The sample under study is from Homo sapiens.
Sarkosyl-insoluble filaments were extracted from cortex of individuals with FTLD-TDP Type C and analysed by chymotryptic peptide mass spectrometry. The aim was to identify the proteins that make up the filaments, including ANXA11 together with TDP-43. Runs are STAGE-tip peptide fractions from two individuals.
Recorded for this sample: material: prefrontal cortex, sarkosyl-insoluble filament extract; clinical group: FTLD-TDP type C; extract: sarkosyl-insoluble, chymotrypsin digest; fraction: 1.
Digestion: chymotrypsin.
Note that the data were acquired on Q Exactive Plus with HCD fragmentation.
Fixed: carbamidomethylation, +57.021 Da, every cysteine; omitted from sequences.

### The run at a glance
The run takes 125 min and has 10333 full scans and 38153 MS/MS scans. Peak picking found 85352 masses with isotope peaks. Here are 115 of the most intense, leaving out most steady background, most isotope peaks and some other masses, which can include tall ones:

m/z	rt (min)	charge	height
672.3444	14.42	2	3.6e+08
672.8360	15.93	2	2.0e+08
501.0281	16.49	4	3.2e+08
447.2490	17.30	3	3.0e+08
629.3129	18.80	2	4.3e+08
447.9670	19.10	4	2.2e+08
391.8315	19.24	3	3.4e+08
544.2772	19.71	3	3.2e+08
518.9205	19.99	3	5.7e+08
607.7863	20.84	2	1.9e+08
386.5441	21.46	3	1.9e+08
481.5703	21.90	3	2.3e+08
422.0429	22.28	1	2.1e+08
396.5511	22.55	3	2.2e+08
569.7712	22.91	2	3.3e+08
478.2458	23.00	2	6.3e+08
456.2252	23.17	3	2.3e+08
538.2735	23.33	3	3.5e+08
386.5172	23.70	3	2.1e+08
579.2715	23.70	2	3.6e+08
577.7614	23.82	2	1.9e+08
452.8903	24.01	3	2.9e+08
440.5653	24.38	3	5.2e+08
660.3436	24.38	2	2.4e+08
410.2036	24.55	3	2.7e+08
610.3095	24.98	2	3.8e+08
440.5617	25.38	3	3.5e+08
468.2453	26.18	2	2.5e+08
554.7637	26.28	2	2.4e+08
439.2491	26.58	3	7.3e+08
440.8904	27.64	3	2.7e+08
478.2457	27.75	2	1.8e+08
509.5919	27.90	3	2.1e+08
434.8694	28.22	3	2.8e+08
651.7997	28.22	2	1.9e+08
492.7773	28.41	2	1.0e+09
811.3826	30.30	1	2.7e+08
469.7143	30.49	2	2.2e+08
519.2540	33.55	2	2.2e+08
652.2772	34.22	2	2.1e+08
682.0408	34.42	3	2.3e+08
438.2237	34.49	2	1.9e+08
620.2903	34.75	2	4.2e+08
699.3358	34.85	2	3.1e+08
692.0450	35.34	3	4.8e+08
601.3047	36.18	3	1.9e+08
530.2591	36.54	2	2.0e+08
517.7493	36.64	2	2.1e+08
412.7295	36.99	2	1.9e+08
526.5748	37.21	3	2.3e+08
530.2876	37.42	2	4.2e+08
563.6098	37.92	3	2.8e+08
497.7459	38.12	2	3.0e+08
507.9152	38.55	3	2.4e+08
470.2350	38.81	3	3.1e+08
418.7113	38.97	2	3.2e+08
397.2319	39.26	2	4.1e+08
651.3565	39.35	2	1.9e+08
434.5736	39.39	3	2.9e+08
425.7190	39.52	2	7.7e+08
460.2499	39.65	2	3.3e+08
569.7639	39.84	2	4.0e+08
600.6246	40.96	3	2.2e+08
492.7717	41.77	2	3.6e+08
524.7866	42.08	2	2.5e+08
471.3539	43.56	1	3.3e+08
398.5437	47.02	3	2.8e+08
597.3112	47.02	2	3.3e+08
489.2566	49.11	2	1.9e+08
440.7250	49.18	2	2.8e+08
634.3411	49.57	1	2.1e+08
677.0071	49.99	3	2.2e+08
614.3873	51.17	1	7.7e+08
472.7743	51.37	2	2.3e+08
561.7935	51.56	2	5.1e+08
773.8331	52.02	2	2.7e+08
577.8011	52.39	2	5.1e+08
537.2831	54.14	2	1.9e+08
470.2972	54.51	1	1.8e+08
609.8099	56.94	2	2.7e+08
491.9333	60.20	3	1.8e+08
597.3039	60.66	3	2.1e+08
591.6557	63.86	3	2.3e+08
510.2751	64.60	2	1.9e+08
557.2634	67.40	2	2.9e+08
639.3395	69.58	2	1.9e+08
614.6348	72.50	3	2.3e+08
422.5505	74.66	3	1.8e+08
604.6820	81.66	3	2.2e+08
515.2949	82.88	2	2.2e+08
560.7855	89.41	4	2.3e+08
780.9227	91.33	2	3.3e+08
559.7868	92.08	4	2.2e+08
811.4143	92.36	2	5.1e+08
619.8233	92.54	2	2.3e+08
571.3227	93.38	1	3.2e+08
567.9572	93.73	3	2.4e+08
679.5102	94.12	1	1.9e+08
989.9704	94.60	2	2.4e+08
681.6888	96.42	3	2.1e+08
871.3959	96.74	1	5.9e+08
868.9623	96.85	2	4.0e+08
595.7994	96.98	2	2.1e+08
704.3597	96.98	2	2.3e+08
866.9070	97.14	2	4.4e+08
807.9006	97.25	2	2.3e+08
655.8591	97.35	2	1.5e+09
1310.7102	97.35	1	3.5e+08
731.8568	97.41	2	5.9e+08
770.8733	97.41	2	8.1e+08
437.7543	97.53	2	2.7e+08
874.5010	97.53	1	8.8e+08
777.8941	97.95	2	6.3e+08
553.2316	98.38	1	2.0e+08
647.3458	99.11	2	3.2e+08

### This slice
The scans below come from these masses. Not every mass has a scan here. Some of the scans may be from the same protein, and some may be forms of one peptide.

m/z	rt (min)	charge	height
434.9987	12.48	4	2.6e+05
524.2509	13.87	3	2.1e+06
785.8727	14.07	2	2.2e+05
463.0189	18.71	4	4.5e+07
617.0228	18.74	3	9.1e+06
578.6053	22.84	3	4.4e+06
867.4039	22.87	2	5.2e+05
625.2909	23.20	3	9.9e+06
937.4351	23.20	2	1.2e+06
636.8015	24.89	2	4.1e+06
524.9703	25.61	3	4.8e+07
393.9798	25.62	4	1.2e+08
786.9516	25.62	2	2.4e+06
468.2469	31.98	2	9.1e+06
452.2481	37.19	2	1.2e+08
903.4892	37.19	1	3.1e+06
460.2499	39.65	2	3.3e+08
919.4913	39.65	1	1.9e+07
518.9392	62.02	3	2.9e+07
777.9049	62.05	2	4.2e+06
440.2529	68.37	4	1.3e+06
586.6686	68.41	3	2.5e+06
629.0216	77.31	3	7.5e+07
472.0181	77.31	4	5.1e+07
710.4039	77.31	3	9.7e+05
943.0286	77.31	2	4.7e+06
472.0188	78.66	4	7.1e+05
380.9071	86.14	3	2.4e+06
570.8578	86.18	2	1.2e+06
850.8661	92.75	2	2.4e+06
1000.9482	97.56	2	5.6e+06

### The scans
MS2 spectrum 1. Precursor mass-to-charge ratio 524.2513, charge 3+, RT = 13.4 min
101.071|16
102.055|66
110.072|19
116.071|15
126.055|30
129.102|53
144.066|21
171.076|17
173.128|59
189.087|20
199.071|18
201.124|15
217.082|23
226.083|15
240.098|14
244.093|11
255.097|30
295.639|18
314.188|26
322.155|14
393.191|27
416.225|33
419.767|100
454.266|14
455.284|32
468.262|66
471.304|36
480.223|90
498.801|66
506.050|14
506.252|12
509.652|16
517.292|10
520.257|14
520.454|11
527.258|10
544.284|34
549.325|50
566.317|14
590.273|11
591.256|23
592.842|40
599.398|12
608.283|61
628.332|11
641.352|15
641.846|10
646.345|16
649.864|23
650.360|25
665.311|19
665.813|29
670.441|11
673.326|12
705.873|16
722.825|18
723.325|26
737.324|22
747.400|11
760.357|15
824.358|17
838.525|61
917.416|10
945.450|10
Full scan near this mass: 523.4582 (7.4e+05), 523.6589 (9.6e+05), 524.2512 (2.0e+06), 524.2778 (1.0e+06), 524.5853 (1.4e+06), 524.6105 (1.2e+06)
Ranking: {"SLKESTTSEQSARM[+15.9949]": "99%"}
Ion assignments: 101.07 = Imm-Q, 102.06 = Imm-E, 173.13 = a2, 201.12 = b2, 295.64 = y5-H2O^2, 322.16 = y2, 393.19 = y3, 416.23 = y4-CH4SO, 480.22 = y4, 544.28 = y5-CH4SO, 590.27 = y5-H2O, 591.26 = y5-NH3, 608.28 = y5, 628.33 = b6-H2O, 646.35 = b6, 673.33 = y6-CH4SO, 737.32 = y6, 760.36 = y7-CH4SO, 824.36 = y7, 945.45 = b9-H2O

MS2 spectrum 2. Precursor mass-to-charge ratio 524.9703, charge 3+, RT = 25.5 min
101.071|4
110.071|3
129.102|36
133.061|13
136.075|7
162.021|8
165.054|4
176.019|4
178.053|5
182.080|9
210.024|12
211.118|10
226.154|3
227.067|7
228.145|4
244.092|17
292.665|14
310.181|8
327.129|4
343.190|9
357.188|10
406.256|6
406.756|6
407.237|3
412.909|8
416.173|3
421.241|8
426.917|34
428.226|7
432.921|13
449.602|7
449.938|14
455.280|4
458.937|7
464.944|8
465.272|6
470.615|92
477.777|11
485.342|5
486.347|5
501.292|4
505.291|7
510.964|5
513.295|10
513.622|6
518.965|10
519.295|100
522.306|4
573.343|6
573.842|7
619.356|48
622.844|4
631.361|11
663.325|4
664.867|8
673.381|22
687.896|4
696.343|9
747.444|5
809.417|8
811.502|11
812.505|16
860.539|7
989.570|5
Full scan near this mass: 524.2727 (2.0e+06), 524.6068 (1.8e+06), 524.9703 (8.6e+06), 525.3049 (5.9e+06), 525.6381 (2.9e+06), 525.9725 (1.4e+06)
Ranking: {"ARAERELKPARIY": "99%"}
Ion assignments: 136.08 = Imm-Y, 182.08 = y1, 211.12 = b2-NH3, 226.15 = internal KP, 228.15 = b2, 292.67 = b5^2, 310.18 = y5^2, 357.19 = b6^2, 428.23 = b4, 477.78 = b8^2, 501.29 = y12^3, 518.97 = precursor-H2O^3, 519.30 = precursor-NH3^3, 522.31 = y4, 573.34 = y9^2, 573.84 = y9^2+i, 619.36 = y5, 631.36 = b11-NH3^2, 664.87 = y11-NH3^2, 673.38 = y11^2, 687.90 = b12-NH3^2, 696.34 = b6-NH3, 747.44 = y6, 809.42 = b7-NH3, 860.54 = y7, 989.57 = y8

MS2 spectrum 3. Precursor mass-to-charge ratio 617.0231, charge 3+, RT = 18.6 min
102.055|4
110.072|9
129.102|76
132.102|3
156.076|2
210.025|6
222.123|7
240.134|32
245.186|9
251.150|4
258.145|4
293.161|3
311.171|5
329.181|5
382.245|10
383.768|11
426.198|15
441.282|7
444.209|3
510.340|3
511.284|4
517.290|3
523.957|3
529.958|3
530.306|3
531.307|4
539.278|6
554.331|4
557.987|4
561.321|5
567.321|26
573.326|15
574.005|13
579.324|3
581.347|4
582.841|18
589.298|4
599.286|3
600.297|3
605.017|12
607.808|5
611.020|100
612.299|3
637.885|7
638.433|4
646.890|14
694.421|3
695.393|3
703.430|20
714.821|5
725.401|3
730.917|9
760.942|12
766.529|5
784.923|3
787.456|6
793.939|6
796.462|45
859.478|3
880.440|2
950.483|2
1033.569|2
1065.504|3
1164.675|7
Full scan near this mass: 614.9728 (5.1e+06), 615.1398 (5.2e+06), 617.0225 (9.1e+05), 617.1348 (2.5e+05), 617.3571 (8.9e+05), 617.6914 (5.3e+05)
Ranking: {"EKADIKGPEDKKKHLL": "99%"}
Ion assignments: 102.06 = a1, 110.07 = Imm-H, 132.10 = y1, 240.13 = b2-H2O, 245.19 = y2, 251.15 = internal HL, 258.15 = b2, 311.17 = b3-H2O, 329.18 = b3, 382.25 = y3, 383.77 = y6^2, 426.20 = b4-H2O, 441.28 = y7^2, 444.21 = b4, 510.34 = y4, 531.31 = y14^3, 539.28 = b5-H2O, 554.33 = y9^2, 574.01 = y15^3, 582.84 = y10^2, 611.02 = precursor-H2O^3, 637.89 = y11-H2O^2, 638.43 = y5, 646.89 = y11^2, 694.42 = y12-H2O^2, 703.43 = y12^2, 725.40 = b13-H2O^2, 760.94 = y13^2, 766.53 = y6, 787.46 = y14-H2O^2, 793.94 = b14-H2O^2, 796.46 = y14^2, 859.48 = b15^2, 1164.68 = y10

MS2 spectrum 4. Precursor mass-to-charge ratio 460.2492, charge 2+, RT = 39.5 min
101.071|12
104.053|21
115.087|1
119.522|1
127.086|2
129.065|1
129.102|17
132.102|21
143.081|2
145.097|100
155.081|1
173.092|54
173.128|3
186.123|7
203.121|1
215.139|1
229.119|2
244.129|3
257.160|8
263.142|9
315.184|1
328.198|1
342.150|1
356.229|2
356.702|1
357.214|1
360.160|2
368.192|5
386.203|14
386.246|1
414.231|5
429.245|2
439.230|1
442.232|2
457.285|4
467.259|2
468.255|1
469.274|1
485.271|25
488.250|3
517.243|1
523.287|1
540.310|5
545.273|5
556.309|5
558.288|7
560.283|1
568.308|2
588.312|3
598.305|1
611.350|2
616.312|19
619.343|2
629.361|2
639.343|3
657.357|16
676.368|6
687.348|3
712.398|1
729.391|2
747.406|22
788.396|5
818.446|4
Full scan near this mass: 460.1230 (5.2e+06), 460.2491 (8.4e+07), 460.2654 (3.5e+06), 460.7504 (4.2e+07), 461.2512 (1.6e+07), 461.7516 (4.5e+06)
Ranking: {"TAAGKEVML": "99%"}
Ion assignments: 101.07 = internal AG-CO, 104.05 = Imm-M, 115.09 = internal AA-CO, 129.07 = internal AG, 132.10 = y1, 143.08 = internal AA, 145.10 = a2, 155.08 = b2-H2O, 173.09 = b2, 186.12 = internal GK, 229.12 = internal EV, 244.13 = b3, 257.16 = internal AGK, 263.14 = y2, 328.20 = internal AAGK, 342.15 = internal EVM-H2O, 357.21 = internal KEV, 360.16 = internal EVM, 386.20 = internal AGKE, 414.23 = internal GKEV, 429.25 = b5, 488.25 = internal KEVM, 558.29 = b6, 619.34 = y5, 629.36 = a7, 639.34 = b7-H2O, 657.36 = b7, 676.37 = y6, 729.39 = y7-H2O, 747.41 = y7, 788.40 = b8, 818.45 = y8

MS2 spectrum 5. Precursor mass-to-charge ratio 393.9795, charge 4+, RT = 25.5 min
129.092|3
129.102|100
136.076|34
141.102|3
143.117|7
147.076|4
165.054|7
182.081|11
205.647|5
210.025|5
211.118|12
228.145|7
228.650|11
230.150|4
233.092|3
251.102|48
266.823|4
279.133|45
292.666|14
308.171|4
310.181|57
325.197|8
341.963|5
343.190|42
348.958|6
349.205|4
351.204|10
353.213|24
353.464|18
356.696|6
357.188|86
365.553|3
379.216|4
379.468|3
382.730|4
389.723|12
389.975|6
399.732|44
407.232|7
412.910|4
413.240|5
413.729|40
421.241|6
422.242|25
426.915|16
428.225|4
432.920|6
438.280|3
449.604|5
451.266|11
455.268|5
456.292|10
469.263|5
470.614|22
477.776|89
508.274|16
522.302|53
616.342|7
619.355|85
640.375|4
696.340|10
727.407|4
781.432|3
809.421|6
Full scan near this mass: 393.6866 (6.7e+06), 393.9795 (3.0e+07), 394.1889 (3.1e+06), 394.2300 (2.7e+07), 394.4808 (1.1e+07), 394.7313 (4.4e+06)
Same neutral mass as scan 2, in a different charge state and at about the same time. Recurring here: that scan's b4, b5^2, b6^2, b8^2, y1, y4, y5 and y5^2.
Ranking: {"ARAERELKPARIY": "99%"}
Ion assignments: 136.08 = Imm-Y, 182.08 = y1, 211.12 = b2-NH3, 228.15 = b2, 292.67 = b5^2, 310.18 = y5^2, 325.20 = internal PAR, 351.20 = b9^3, 357.19 = b6^2, 389.72 = precursor-NH3^4, 389.98 = precursor-NH3^4+i, 413.73 = b7^2, 426.92 = b11^3, 428.23 = b4, 438.28 = internal PARI, 451.27 = y3, 469.26 = b8-NH3^2, 477.78 = b8^2, 522.30 = y4, 619.36 = y5, 696.34 = b6-NH3, 809.42 = b7-NH3

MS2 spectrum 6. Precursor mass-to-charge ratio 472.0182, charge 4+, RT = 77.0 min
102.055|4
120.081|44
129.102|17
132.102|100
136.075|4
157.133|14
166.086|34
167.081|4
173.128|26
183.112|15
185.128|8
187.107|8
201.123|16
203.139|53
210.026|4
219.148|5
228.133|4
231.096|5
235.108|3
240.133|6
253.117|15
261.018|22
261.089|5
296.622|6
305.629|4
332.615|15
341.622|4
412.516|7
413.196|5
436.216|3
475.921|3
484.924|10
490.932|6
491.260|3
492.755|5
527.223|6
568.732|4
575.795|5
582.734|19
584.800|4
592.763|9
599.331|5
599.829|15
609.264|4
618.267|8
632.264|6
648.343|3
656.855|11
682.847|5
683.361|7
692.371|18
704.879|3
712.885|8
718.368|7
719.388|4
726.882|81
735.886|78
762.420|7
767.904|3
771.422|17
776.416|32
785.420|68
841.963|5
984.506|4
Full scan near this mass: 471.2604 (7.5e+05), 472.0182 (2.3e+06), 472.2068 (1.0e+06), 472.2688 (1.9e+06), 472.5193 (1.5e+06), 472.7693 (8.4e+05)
Ranking: {"KEVGRKPPTFGDASVIAL": "90%"}
Ion assignments: 102.06 = Imm-E, 120.08 = Imm-F, 132.10 = y1, 185.13 = y2-H2O, 187.11 = internal SV, 203.14 = y2, 240.13 = b2-H2O, 490.93 = b14^3, 648.34 = b12-NH3^2, 656.86 = b12^2, 683.36 = b13-H2O^2, 692.37 = b13^2, 726.88 = b14-H2O^2, 735.89 = b14^2, 776.42 = b15-H2O^2, 785.42 = b15^2, 841.96 = b16^2

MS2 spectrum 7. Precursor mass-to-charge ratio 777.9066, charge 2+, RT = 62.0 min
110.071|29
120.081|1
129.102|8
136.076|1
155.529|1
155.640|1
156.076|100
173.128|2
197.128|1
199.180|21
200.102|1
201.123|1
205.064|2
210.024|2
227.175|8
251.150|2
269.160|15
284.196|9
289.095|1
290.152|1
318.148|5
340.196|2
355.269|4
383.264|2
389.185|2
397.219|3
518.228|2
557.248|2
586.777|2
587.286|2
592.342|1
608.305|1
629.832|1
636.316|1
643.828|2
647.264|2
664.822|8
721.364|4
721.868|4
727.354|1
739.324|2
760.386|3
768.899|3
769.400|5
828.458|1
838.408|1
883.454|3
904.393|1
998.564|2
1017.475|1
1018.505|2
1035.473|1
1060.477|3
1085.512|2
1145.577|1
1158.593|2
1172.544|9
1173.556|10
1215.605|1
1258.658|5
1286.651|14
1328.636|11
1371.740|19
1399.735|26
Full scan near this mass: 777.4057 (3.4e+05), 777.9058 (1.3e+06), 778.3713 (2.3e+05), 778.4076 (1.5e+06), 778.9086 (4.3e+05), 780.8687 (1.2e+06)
Ranking: {"LIGVSSDRGLCGAIH": "99%"}
Ion assignments: 110.07 = Imm-H, 156.08 = y1, 199.18 = a2, 227.18 = b2, 251.15 = y2-H2O, 269.16 = y2, 284.20 = b3, 289.10 = internal CGA, 340.20 = y3, 355.27 = a4, 383.26 = b4, 397.22 = y4, 557.25 = y5, 586.78 = y11^2, 608.31 = b12^2, 636.32 = y12^2, 643.83 = b13^2, 664.82 = y13^2, 721.36 = y14^2, 721.87 = y14^2+i, 727.35 = y7, 768.90 = precursor-H2O^2, 769.40 = precursor-H2O^2+i, 828.46 = b8, 883.45 = y8, 998.56 = b10, 1085.51 = y10, 1158.59 = b11, 1172.54 = y11, 1173.56 = y11+i, 1215.61 = b12, 1258.66 = a13, 1286.65 = b13, 1328.64 = y13, 1371.74 = a14, 1399.74 = b14

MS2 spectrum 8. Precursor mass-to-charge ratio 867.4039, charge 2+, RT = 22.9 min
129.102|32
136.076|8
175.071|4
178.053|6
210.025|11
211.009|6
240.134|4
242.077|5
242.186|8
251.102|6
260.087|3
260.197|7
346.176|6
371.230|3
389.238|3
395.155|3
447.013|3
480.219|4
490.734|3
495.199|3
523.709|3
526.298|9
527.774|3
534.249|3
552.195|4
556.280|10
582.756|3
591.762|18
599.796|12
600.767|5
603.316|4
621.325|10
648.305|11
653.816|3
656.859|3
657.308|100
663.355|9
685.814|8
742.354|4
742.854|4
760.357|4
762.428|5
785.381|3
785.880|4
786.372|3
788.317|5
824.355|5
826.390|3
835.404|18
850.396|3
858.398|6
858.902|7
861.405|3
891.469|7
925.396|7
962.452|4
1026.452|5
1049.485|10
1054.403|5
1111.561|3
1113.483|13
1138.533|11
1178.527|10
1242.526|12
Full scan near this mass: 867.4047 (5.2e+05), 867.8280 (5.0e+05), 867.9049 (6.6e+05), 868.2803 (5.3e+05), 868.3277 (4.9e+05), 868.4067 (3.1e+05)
Ranking: {"YSLKESTTSEQSARM[+15.9949]": "99%"}
Ion assignments: 136.08 = Imm-Y, 251.10 = b2, 346.18 = b3-H2O, 371.23 = internal LKE, 480.22 = y4, 490.73 = b9-NH3^2, 603.32 = b5-H2O, 621.33 = b5, 653.82 = y12-CH4SO^2, 685.81 = y12^2, 742.35 = y13^2, 742.85 = y13^2+i, 760.36 = y7-CH4SO, 824.36 = y7, 835.40 = precursor-CH4SO^2, 858.40 = precursor-H2O^2, 858.90 = precursor-H2O^2+i, 861.41 = y8-CH4SO, 925.40 = y8, 962.45 = y9-CH4SO, 1026.45 = y9, 1049.49 = y10-CH4SO, 1113.48 = y10, 1178.53 = y11-CH4SO, 1242.53 = y11

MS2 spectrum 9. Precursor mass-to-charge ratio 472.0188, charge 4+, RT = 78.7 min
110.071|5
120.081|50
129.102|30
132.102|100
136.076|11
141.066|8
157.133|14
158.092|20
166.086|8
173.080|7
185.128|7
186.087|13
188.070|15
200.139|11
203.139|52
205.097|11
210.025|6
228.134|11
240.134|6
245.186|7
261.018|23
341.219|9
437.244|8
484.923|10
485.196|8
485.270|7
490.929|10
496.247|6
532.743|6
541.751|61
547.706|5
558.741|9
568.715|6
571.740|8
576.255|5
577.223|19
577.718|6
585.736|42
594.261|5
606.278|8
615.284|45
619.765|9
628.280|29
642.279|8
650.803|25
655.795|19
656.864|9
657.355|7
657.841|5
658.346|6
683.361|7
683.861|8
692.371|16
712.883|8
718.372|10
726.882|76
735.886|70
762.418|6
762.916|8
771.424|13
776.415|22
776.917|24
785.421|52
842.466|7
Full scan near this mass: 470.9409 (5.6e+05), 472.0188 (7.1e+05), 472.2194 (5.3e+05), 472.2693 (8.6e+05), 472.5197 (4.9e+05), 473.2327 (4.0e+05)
The same precursor as scan 6, but 2 min later. The peaks in common include scan 6's b13^2, b14^2, b14^3, b15^2, y1 and y2.
Ranking: {"KEVGRKPPTFGDASVIAL": "90%"}
Ion assignments: 120.08 = Imm-F, 132.10 = y1, 185.13 = y2-H2O, 203.14 = y2, 205.10 = internal FG, 240.13 = b2-H2O, 490.93 = b14^3, 683.36 = b13-H2O^2, 683.86 = b13-NH3^2, 692.37 = b13^2, 726.88 = b14-H2O^2, 735.89 = b14^2, 776.42 = b15-H2O^2, 776.92 = b15-H2O^2+i, 785.42 = b15^2

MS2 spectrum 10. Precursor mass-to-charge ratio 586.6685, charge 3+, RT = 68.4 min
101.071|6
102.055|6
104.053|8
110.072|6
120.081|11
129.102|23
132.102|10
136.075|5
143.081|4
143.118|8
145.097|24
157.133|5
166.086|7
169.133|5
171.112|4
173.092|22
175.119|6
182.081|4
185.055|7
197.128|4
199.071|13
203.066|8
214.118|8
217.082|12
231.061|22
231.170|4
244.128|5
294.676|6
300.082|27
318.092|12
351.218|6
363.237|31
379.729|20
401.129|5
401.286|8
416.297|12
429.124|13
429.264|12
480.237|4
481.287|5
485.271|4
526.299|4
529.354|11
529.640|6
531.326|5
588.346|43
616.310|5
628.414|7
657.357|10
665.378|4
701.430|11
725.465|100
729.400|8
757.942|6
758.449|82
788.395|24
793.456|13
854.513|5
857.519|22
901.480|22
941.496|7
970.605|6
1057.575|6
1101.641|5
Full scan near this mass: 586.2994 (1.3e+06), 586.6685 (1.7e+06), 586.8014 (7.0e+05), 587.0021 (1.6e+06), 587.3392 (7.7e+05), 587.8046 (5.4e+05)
Against scan 4, the neutral mass is about 838.50 Da heavier. The peaks in common include scan 4's b2, b3, b7 and b8. Moved by the same mass: scan 4's y1 to 970.61 (y9 here), y2 to 1101.64 (y10 here).
Ranking: {"TAAGKEVMLVGIGDKIR": "99%"}
Ion assignments: 102.06 = Imm-E, 104.05 = Imm-M, 143.08 = internal AA, 143.12 = internal GI-CO, 145.10 = a2, 171.11 = internal GI, 173.09 = b2, 175.12 = y1, 244.13 = b3, 294.68 = y5^2, 351.22 = y6^2, 379.73 = y7^2, 416.30 = y3, 429.26 = y8^2, 531.33 = y4, 588.35 = y5, 657.36 = b7, 665.38 = y12^2, 701.43 = y6, 757.94 = y14^2, 758.45 = y7, 788.40 = b8, 793.46 = y15^2, 857.52 = y8, 901.48 = b9, 970.61 = y9, 1057.58 = b11, 1101.64 = y10

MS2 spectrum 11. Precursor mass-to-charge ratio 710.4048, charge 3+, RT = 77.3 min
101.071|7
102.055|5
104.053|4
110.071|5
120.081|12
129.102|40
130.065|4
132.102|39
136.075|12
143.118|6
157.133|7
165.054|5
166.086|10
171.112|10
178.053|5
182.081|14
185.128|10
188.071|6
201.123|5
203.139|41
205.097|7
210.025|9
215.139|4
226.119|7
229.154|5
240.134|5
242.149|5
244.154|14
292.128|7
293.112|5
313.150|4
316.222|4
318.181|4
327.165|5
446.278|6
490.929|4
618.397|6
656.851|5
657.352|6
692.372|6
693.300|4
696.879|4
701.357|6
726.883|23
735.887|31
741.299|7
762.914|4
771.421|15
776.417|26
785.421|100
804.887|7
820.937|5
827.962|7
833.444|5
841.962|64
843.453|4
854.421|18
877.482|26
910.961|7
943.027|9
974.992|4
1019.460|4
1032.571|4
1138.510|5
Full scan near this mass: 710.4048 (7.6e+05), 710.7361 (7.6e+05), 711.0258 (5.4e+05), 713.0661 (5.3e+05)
Ranking: {"KEVGRKPPTFGDASVIALEL picked at isotope +2": "90%"}
Ion assignments: 102.06 = Imm-E, 120.08 = Imm-F, 132.10 = y1, 157.13 = internal IA-CO, 185.13 = internal IA, 205.10 = internal FG, 240.13 = b2-H2O, 656.85 = b12^2, 657.35 = b12^2+i, 692.37 = b13^2, 726.88 = b14-H2O^2, 735.89 = b14^2, 776.42 = b15-H2O^2, 785.42 = b15^2, 833.44 = b16-NH3^2, 841.96 = b16^2, 877.48 = b17^2

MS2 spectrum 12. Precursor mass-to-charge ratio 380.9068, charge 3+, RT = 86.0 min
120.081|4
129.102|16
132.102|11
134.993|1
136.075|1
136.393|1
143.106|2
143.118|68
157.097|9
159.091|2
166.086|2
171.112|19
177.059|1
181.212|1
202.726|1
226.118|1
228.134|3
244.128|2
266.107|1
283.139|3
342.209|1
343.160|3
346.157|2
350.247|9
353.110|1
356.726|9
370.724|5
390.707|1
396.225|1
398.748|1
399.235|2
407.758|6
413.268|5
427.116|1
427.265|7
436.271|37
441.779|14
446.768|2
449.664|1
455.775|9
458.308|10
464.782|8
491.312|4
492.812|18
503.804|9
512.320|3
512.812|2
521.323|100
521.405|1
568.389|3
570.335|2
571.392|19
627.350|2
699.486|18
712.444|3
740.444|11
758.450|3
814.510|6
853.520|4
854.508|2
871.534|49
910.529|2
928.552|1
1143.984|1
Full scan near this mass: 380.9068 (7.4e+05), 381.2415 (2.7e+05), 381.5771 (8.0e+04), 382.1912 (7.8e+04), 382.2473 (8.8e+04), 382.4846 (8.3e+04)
Ranking: {"VGIGDKIRGIL": "99%"}
Ion assignments: 129.10 = a2, 132.10 = y1, 143.12 = internal GI-CO, 157.10 = b2, 171.11 = internal GI, 228.13 = internal GIG, 244.13 = internal DK, 342.21 = b7^2, 343.16 = internal GIGD, 350.25 = y6^2, 407.76 = y7^2, 427.27 = y8-H2O^2, 436.27 = y8^2, 458.31 = y4, 492.81 = y9^2, 512.32 = y10-H2O^2, 512.81 = y10-NH3^2, 521.32 = y10^2, 571.39 = y5, 699.49 = y6, 814.51 = y7, 853.52 = y8-H2O, 854.51 = y8-NH3, 871.53 = y8

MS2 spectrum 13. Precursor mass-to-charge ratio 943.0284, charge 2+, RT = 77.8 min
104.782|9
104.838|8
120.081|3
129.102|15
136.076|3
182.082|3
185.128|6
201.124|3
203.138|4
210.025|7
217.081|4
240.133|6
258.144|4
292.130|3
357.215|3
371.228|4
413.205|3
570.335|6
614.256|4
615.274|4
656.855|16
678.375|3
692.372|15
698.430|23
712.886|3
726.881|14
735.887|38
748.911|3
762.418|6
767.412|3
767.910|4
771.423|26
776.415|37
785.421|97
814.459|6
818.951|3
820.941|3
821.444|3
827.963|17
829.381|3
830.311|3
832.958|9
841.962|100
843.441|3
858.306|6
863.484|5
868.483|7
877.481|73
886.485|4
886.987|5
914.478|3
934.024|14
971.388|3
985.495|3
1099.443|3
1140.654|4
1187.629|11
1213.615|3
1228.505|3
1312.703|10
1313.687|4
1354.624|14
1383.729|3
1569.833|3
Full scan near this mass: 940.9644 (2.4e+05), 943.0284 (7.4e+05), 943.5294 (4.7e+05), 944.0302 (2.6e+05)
The same neutral mass as scan 6, in a different charge state. Shared peaks include that scan's b12^2, b13^2, b14^2, b15^2, b16^2 and y2.
Ranking: {"KEVGRKPPTFGDASVIAL": "99%"}
Ion assignments: 120.08 = Imm-F, 185.13 = y2-H2O, 203.14 = y2, 240.13 = b2-H2O, 258.14 = b2, 357.22 = b3, 371.23 = internal ASVI, 570.34 = b5, 615.27 = internal PPTFGD, 656.86 = b12^2, 692.37 = b13^2, 698.43 = b6, 726.88 = b14-H2O^2, 735.89 = b14^2, 776.42 = b15-H2O^2, 785.42 = b15^2, 814.46 = y16^2, 832.96 = b16-H2O^2, 841.96 = b16^2, 868.48 = b17-H2O^2, 877.48 = b17^2, 934.02 = precursor-H2O^2, 1140.65 = b10, 1187.63 = y12, 1312.70 = b12, 1383.73 = b13, 1569.83 = b15

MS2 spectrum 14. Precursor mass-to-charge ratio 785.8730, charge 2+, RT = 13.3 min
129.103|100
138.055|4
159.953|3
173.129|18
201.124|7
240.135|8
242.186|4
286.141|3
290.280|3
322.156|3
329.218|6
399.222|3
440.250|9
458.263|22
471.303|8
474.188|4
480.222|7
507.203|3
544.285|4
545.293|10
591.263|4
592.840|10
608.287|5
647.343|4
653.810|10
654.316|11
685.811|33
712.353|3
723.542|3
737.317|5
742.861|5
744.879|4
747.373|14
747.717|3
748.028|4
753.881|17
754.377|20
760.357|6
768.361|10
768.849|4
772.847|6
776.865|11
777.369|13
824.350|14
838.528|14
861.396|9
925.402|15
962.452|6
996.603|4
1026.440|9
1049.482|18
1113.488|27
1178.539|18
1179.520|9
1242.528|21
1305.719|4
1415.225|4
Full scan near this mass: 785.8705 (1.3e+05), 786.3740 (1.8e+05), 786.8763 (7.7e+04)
The same neutral mass as scan 1, at another charge and at about the same time. Recurring here: scan 1's b2, y2, y4, y5, y6 and y7.
Ranking: {"SLKESTTSEQSARM[+15.9949]": "99%"}
Ion assignments: 173.13 = a2, 201.12 = b2, 242.19 = internal LK, 322.16 = y2, 329.22 = b3, 440.25 = b4-H2O, 458.26 = b4, 480.22 = y4, 544.29 = y5-CH4SO, 545.29 = b5, 591.26 = y5-NH3, 608.29 = y5, 653.81 = y12-CH4SO^2, 654.32 = y12-CH4SO^2+i, 685.81 = y12^2, 737.32 = y6, 760.36 = y7-CH4SO, 776.87 = precursor-H2O^2, 777.37 = precursor-NH3^2, 824.35 = y7, 925.40 = y8, 962.45 = y9-CH4SO, 1026.44 = y9, 1049.48 = y10-CH4SO, 1113.49 = y10, 1178.54 = b11, 1242.53 = y11

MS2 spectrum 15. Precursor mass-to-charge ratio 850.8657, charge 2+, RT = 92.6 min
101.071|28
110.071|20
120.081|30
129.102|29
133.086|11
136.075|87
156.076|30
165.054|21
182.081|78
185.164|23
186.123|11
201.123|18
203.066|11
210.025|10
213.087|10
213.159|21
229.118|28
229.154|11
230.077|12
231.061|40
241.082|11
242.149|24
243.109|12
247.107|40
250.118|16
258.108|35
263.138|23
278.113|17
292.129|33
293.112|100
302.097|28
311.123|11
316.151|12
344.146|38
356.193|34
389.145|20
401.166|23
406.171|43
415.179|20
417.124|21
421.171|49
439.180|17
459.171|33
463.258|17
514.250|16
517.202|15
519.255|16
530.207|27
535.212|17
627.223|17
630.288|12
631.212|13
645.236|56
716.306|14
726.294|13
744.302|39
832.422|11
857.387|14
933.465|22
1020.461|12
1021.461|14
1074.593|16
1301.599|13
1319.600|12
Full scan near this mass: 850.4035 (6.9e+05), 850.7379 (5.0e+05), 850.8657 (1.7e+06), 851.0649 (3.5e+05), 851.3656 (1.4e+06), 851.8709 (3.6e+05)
Ranking: {"DDIDADVLQNYQEY": "99%"}
Ion assignments: 101.07 = Imm-Q, 136.08 = Imm-Y, 182.08 = y1, 185.16 = internal VL-CO, 201.12 = internal DI-CO, 203.07 = a2, 213.16 = internal VL, 229.12 = internal DI, 231.06 = b2, 242.15 = internal LQ, 243.11 = internal QN, 250.12 = internal NY-CO, 258.11 = internal QE, 278.11 = internal NY, 292.13 = internal YQ, 293.11 = y2-H2O, 302.10 = internal DAD, 311.12 = y2, 316.15 = a3, 344.15 = b3, 356.19 = internal LQN, 401.17 = internal DADV, 406.17 = internal QNY, 415.18 = internal DIDA, 421.17 = y3-H2O, 439.18 = y3, 459.17 = b4, 519.26 = internal LQNY, 530.21 = b5, 535.21 = internal NYQE, 627.22 = b6-H2O, 645.24 = b6, 716.31 = a7, 726.29 = b7-H2O, 744.30 = b7, 857.39 = b8

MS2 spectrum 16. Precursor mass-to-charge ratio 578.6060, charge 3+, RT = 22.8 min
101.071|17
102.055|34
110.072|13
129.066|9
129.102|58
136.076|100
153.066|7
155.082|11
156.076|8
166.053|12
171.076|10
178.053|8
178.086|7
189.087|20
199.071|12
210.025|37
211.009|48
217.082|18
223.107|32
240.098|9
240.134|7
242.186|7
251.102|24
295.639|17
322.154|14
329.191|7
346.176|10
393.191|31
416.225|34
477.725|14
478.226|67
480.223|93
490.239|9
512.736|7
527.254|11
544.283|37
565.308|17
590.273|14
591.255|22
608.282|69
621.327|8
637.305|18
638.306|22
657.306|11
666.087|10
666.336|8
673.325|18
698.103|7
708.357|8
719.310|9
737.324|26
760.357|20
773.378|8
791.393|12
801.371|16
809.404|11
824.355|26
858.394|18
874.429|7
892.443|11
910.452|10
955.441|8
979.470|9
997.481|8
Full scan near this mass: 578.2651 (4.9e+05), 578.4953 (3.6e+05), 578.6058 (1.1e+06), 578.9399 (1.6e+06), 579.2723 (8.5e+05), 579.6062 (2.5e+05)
Same neutral mass as scan 8, at another charge and at about the same time. Shared peaks include scan 8's b2, b5, y4 and y7.
Ranking: {"YSLKESTTSEQSARM[+15.9949]": "99%"}
Ion assignments: 101.07 = Imm-Q, 102.06 = Imm-E, 136.08 = Imm-Y, 153.07 = y2-NH3^2, 166.05 = y1, 171.08 = internal ST-H2O, 189.09 = internal ST, 199.07 = internal ES-H2O, 217.08 = internal ES, 223.11 = a2, 242.19 = internal LK, 251.10 = b2, 295.64 = y5-H2O^2, 322.15 = y2, 329.19 = y3-CH4SO, 346.18 = b3-H2O, 393.19 = y3, 416.23 = y4-CH4SO, 480.22 = y4, 490.24 = b9-H2O^2, 544.28 = y5-CH4SO, 590.27 = y5-H2O, 591.26 = y5-NH3, 608.28 = y5, 621.33 = b5, 673.33 = y6-CH4SO, 708.36 = b6, 719.31 = y6-H2O, 737.32 = y6, 760.36 = y7-CH4SO, 791.39 = b7-H2O, 809.40 = b7, 824.36 = y7, 892.44 = b8-H2O, 910.45 = b8, 979.47 = b9-H2O, 997.48 = b9

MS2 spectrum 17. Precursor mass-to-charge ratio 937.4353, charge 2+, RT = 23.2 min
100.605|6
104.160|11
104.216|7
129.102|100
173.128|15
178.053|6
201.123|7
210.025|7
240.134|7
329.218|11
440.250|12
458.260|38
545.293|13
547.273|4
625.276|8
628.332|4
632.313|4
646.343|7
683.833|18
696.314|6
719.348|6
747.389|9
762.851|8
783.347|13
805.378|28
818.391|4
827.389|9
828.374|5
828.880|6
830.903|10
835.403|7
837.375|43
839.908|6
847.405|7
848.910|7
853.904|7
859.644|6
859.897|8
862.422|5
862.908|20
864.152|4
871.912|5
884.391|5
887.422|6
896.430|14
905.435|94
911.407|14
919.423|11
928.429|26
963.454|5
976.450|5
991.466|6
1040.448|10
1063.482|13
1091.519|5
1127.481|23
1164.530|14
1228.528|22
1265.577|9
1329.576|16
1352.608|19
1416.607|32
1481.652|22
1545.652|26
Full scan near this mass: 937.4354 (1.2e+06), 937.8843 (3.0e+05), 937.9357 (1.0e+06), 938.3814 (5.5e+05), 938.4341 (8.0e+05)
Relative to scan 1, this peptide measures about 303.12 Da heavier. Recurring here: scan 1's b2 and b6. Moved by the same mass: scan 1's y2 to 625.28 (y5 here), y3 to 696.31 (y6 here), y4 to 783.35 (y7 here), y5 to 911.41 (y8 here), y6 to 1040.45 (y9 here).
Ranking: {"SLKESTTSEQSARM[+15.9949]TAM": "99%"}
Ion assignments: 173.13 = a2, 201.12 = b2, 329.22 = b3, 440.25 = b4-H2O, 458.26 = b4, 545.29 = b5, 625.28 = y5, 628.33 = b6-H2O, 632.31 = y6-CH4SO, 646.34 = b6, 696.31 = y6, 719.35 = y7-CH4SO, 747.39 = b7, 783.35 = y7, 805.38 = y15-CH4SO^2, 818.39 = b15-H2O^2, 827.39 = b15^2, 828.37 = y15-H2O^2, 828.88 = y15-H2O^2+i, 837.38 = y15^2, 847.41 = y8-CH4SO, 853.90 = b16-H2O^2, 862.91 = b16^2, 905.44 = precursor-CH4SO^2, 911.41 = y8, 928.43 = precursor-H2O^2, 963.45 = b9, 976.45 = y9-CH4SO, 1040.45 = y9, 1063.48 = y10-CH4SO, 1091.52 = b10, 1127.48 = y10, 1164.53 = y11-CH4SO, 1228.53 = y11, 1265.58 = y12-CH4SO, 1329.58 = y12, 1352.61 = y13-CH4SO, 1416.61 = y13, 1481.65 = y14-CH4SO, 1545.65 = y14

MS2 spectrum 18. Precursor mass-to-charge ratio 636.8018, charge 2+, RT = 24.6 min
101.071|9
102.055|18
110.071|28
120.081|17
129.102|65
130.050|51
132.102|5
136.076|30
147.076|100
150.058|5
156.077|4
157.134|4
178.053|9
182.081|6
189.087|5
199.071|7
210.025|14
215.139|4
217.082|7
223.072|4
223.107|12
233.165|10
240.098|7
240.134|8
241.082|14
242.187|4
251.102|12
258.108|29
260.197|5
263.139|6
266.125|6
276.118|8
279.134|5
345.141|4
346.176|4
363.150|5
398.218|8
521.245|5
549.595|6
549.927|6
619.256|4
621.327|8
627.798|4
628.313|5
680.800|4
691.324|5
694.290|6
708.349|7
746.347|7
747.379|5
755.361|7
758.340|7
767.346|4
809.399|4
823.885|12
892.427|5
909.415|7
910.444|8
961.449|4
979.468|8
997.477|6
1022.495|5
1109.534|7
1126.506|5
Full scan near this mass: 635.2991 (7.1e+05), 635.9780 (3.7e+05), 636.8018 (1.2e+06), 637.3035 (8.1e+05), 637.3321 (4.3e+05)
Relative to scan 8, the neutral mass is about 461.20 Da lighter. Recurring here: that scan's b2 and b5. Shifted by that mass: scan 8's y7 to 363.15 (y3 here).
Ranking: {"YSLKESTTSEQ": "99%"}
Ion assignments: 101.07 = Imm-Q, 102.06 = Imm-E, 130.05 = y1-NH3, 136.08 = Imm-Y, 147.08 = y1, 189.09 = internal ST, 199.07 = internal ES-H2O, 217.08 = internal ES, 223.11 = a2, 242.19 = internal LK, 251.10 = b2, 258.11 = y2-H2O, 276.12 = y2, 345.14 = y3-H2O, 346.18 = b3-H2O, 363.15 = y3, 621.33 = b5, 627.80 = precursor-H2O^2, 691.32 = b6-NH3, 708.35 = b6, 809.40 = b7, 892.43 = b8-H2O, 909.42 = y8, 910.44 = b8, 979.47 = b9-H2O, 997.48 = b9, 1022.50 = y9, 1109.53 = y10, 1126.51 = b10

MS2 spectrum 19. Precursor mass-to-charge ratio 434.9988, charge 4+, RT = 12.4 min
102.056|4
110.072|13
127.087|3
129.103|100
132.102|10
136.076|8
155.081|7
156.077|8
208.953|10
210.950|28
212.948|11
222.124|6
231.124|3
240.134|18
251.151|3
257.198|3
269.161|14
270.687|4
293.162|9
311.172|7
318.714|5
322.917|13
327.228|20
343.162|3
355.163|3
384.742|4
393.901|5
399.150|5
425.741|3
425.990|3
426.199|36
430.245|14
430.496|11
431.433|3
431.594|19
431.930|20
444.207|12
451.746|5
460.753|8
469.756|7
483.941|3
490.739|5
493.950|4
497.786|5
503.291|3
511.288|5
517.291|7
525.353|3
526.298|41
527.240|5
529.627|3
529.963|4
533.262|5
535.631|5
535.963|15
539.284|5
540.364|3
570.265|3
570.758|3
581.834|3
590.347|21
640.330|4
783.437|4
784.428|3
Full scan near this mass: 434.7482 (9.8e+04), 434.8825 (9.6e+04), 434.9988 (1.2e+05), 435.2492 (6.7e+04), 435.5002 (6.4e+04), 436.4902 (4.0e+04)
Ranking: {"EKADIKGPEDKKKHL picked at isotope +1": "99%"}
Ion assignments: 102.06 = a1, 110.07 = Imm-H, 127.09 = internal GP-CO, 132.10 = y1, 155.08 = internal GP, 240.13 = b2-H2O, 251.15 = y2-H2O, 257.20 = internal KK, 269.16 = y2, 311.17 = b3-H2O, 318.71 = y5-NH3^2, 327.23 = y5^2, 384.74 = y6^2, 393.90 = y10^3, 399.15 = internal GPED, 426.20 = b4-H2O, 430.25 = precursor-H2O^4, 430.50 = precursor-NH3^4, 431.59 = y11^3, 431.93 = y11^3+i, 444.21 = b4, 497.79 = y8^2, 517.29 = y9-H2O^2, 525.35 = y4, 526.30 = y9^2, 533.26 = b10-H2O^2, 535.63 = b14^3, 535.96 = b14^3+i, 539.28 = b5-H2O, 581.83 = y10-NH3^2, 590.35 = y10^2

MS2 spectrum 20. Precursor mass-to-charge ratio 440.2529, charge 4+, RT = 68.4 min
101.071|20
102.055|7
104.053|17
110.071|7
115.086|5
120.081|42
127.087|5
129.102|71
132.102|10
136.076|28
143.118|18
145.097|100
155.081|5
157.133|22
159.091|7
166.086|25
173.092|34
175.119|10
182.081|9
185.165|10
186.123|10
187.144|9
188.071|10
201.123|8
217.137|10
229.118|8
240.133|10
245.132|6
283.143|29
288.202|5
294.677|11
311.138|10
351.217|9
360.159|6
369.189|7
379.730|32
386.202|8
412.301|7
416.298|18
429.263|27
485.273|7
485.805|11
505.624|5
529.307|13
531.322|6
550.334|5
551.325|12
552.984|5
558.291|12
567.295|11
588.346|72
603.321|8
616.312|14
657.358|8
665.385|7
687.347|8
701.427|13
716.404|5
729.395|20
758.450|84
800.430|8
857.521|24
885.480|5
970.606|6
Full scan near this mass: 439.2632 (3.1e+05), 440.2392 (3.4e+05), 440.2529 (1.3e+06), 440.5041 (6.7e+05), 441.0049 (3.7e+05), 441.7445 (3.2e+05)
Same neutral mass as scan 10, in a different charge state and at about the same time. Recurring here: scan 10's y6, y6^2, y7, y7^2, y8, y8^2, y9 and y12^2.
Ranking: {"TAAGKEVMLVGIGDKIR": "99%"}
Ion assignments: 102.06 = Imm-E, 104.05 = Imm-M, 145.10 = a2, 155.08 = b2-H2O, 173.09 = b2, 175.12 = y1, 186.12 = internal GK, 201.12 = internal EV-CO, 217.14 = internal ML-CO, 229.12 = internal EV, 245.13 = internal ML, 283.14 = b4-H2O, 288.20 = y2, 294.68 = y5^2, 351.22 = y6^2, 360.16 = internal EVM, 379.73 = y7^2, 386.20 = internal AGKE, 416.30 = y3, 429.26 = y8^2, 485.81 = y9^2, 505.62 = y14^3, 529.31 = y15^3, 531.32 = y4, 551.33 = y10^2, 552.98 = y16^3, 558.29 = b6, 588.35 = y5, 657.36 = b7, 665.39 = y12^2, 701.43 = y6, 758.45 = y7, 857.52 = y8, 970.61 = y9

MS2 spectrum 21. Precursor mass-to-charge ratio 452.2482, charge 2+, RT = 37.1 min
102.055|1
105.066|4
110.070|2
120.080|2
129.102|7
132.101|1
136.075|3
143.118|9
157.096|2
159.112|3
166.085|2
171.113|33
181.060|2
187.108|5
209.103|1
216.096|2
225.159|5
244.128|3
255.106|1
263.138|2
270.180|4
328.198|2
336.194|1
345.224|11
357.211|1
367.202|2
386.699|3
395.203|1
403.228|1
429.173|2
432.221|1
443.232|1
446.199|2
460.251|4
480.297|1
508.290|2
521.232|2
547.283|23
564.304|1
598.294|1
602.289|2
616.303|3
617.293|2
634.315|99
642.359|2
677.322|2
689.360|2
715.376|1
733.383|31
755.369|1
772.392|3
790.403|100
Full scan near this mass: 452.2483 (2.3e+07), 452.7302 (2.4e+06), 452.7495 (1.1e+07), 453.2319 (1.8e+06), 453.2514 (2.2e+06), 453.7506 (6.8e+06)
Ranking: {"IGVSSDRGL": "99%"}
Ion assignments: 129.10 = internal GV-CO, 132.10 = y1, 143.12 = a2, 157.10 = internal GV, 159.11 = internal VS-CO, 171.11 = b2, 187.11 = internal VS, 244.13 = internal GVS, 270.18 = b3, 328.20 = y3-NH3, 345.22 = y3, 357.21 = b4, 386.70 = b8^2, 446.20 = internal SSDR, 460.25 = y4, 547.28 = y5, 616.30 = y6-H2O, 617.29 = y6-NH3, 634.32 = y6, 715.38 = b7, 733.38 = y7, 755.37 = b8-NH3, 772.39 = b8, 790.40 = y8

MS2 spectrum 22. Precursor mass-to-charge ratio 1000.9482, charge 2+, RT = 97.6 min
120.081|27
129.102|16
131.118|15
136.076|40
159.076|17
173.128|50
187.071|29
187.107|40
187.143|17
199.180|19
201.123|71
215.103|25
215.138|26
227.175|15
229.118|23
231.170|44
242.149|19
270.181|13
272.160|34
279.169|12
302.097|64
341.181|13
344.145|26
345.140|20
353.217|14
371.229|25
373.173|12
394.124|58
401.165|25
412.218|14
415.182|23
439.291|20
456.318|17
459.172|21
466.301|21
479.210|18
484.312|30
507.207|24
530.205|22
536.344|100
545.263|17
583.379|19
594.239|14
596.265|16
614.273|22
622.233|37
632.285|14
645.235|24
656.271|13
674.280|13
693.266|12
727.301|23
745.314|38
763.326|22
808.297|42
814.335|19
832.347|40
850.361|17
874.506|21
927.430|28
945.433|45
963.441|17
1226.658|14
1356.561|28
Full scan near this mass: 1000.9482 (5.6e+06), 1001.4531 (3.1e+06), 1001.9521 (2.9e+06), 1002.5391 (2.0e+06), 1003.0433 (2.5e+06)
Ranking: {"TVASADSMSIYDDIDADVL": "99%"}
Ion assignments: 136.08 = Imm-Y, 173.13 = a2, 201.12 = b2, 231.17 = y2, 272.16 = b3, 302.10 = internal DAD, 341.18 = b4-H2O, 344.15 = internal DDI, 345.14 = internal ASAD, 394.12 = internal YDD, 401.17 = internal DADV, 412.22 = b5-H2O, 415.18 = internal DIDA, 459.17 = internal DDID, 479.21 = internal SIYD, 507.21 = internal IYDD, 614.27 = b7-H2O, 632.29 = b7, 745.31 = b8-H2O, 763.33 = b8, 832.35 = b9-H2O, 850.36 = b9, 945.43 = b10-H2O, 963.44 = b10, 1356.56 = b13

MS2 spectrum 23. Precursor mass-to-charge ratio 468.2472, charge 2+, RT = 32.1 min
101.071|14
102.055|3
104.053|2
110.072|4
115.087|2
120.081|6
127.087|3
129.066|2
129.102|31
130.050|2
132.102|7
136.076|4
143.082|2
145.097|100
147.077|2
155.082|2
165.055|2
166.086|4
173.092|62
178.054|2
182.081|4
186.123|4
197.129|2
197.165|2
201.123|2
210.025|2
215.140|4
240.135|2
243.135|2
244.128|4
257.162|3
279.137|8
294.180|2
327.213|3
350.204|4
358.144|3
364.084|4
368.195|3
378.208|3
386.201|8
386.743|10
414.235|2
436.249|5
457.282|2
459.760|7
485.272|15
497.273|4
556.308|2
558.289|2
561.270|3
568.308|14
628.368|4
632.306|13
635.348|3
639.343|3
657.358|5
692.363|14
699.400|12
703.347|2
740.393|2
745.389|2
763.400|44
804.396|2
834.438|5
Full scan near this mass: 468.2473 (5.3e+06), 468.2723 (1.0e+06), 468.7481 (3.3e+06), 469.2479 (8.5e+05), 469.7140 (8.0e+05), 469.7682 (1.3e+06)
Against scan 4, the neutral mass is about 16.00 Da heavier. The peaks in common include that scan's b2, b3, b6, b7 and y1. Shifted by that mass: that scan's b8 to 804.40, y2 to 279.14, y5 to 635.35, y6 to 692.36, y7 to 763.40.
Ranking: {"TAAGKEVM[+15.9949]L": "99%"}
Ion assignments: 101.07 = internal AG-CO, 102.06 = Imm-E, 104.05 = Imm-M, 115.09 = internal AA-CO, 129.07 = internal AG, 132.10 = y1, 143.08 = internal AA, 145.10 = a2, 155.08 = b2-H2O, 173.09 = b2, 186.12 = internal GK, 215.14 = y2-CH4SO, 244.13 = b3, 257.16 = internal AGK, 279.14 = y2, 378.21 = y3, 386.20 = internal AGKE, 414.24 = internal GKEV, 436.25 = precursor-CH4SO^2, 558.29 = b6, 628.37 = y6-CH4SO, 635.35 = y5, 639.34 = b7-H2O, 657.36 = b7, 692.36 = y6, 699.40 = y7-CH4SO, 740.39 = b8-CH4SO, 745.39 = y7-H2O, 763.40 = y7, 804.40 = b8, 834.44 = y8

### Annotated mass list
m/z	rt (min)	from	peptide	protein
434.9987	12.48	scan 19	EKADIKGPEDKKKHL picked at isotope +1	ATP5F1C
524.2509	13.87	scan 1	SLKESTTSEQSARM[+15.9949]	ATP5F1C
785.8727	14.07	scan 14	SLKESTTSEQSARM[+15.9949]	ATP5F1C
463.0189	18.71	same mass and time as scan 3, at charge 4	EKADIKGPEDKKKHLL	ATP5F1C
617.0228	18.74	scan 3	EKADIKGPEDKKKHLL	ATP5F1C
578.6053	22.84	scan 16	YSLKESTTSEQSARM[+15.9949]	ATP5F1C
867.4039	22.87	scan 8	YSLKESTTSEQSARM[+15.9949]	ATP5F1C
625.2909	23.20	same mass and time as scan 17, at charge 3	SLKESTTSEQSARM[+15.9949]TAM	ATP5F1C
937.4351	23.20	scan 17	SLKESTTSEQSARM[+15.9949]TAM	ATP5F1C
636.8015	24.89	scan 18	YSLKESTTSEQ	ATP5F1C
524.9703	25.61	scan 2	ARAERELKPARIY	ATP5F1C
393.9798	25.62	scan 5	ARAERELKPARIY	ATP5F1C
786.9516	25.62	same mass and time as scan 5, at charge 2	ARAERELKPARIY	ATP5F1C
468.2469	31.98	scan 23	TAAGKEVM[+15.9949]L	ATP5F1C
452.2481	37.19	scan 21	IGVSSDRGL	ATP5F1C
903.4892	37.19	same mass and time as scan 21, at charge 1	IGVSSDRGL	ATP5F1C
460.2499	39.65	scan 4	TAAGKEVML	ATP5F1C
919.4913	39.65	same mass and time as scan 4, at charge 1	TAAGKEVML	ATP5F1C
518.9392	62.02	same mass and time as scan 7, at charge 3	LIGVSSDRGLCGAIH	ATP5F1C
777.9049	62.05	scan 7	LIGVSSDRGLCGAIH	ATP5F1C
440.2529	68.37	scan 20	TAAGKEVMLVGIGDKIR	ATP5F1C
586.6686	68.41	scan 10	TAAGKEVMLVGIGDKIR	ATP5F1C
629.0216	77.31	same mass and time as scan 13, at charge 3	KEVGRKPPTFGDASVIAL	ATP5F1C
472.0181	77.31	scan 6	KEVGRKPPTFGDASVIAL	ATP5F1C
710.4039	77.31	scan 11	KEVGRKPPTFGDASVIALEL picked at isotope +2	ATP5F1C
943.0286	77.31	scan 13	KEVGRKPPTFGDASVIAL	ATP5F1C
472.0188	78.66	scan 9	KEVGRKPPTFGDASVIAL	ATP5F1C
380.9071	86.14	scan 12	VGIGDKIRGIL	ATP5F1C
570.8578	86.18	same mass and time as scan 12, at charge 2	VGIGDKIRGIL	ATP5F1C
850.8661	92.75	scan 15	DDIDADVLQNYQEY	ATP5F1C
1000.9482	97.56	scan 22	TVASADSMSIYDDIDADVL	ATP5F1C

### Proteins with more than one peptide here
- Scans 1, 2, 3, 4, 5, 6, 7, 8, 9, 10, 11, 12, 13, 14, 15, 16, 17, 18, 19, 20, 21, 22 and 23: 16 peptides of ATP synthase F(1) complex subunit gamma, mitochondrial (ATP5F1C, P36542). These scans cover residues 57-69, 78-107, 122-141, 154-173, 208-232 and 240-257 of its 298 residues.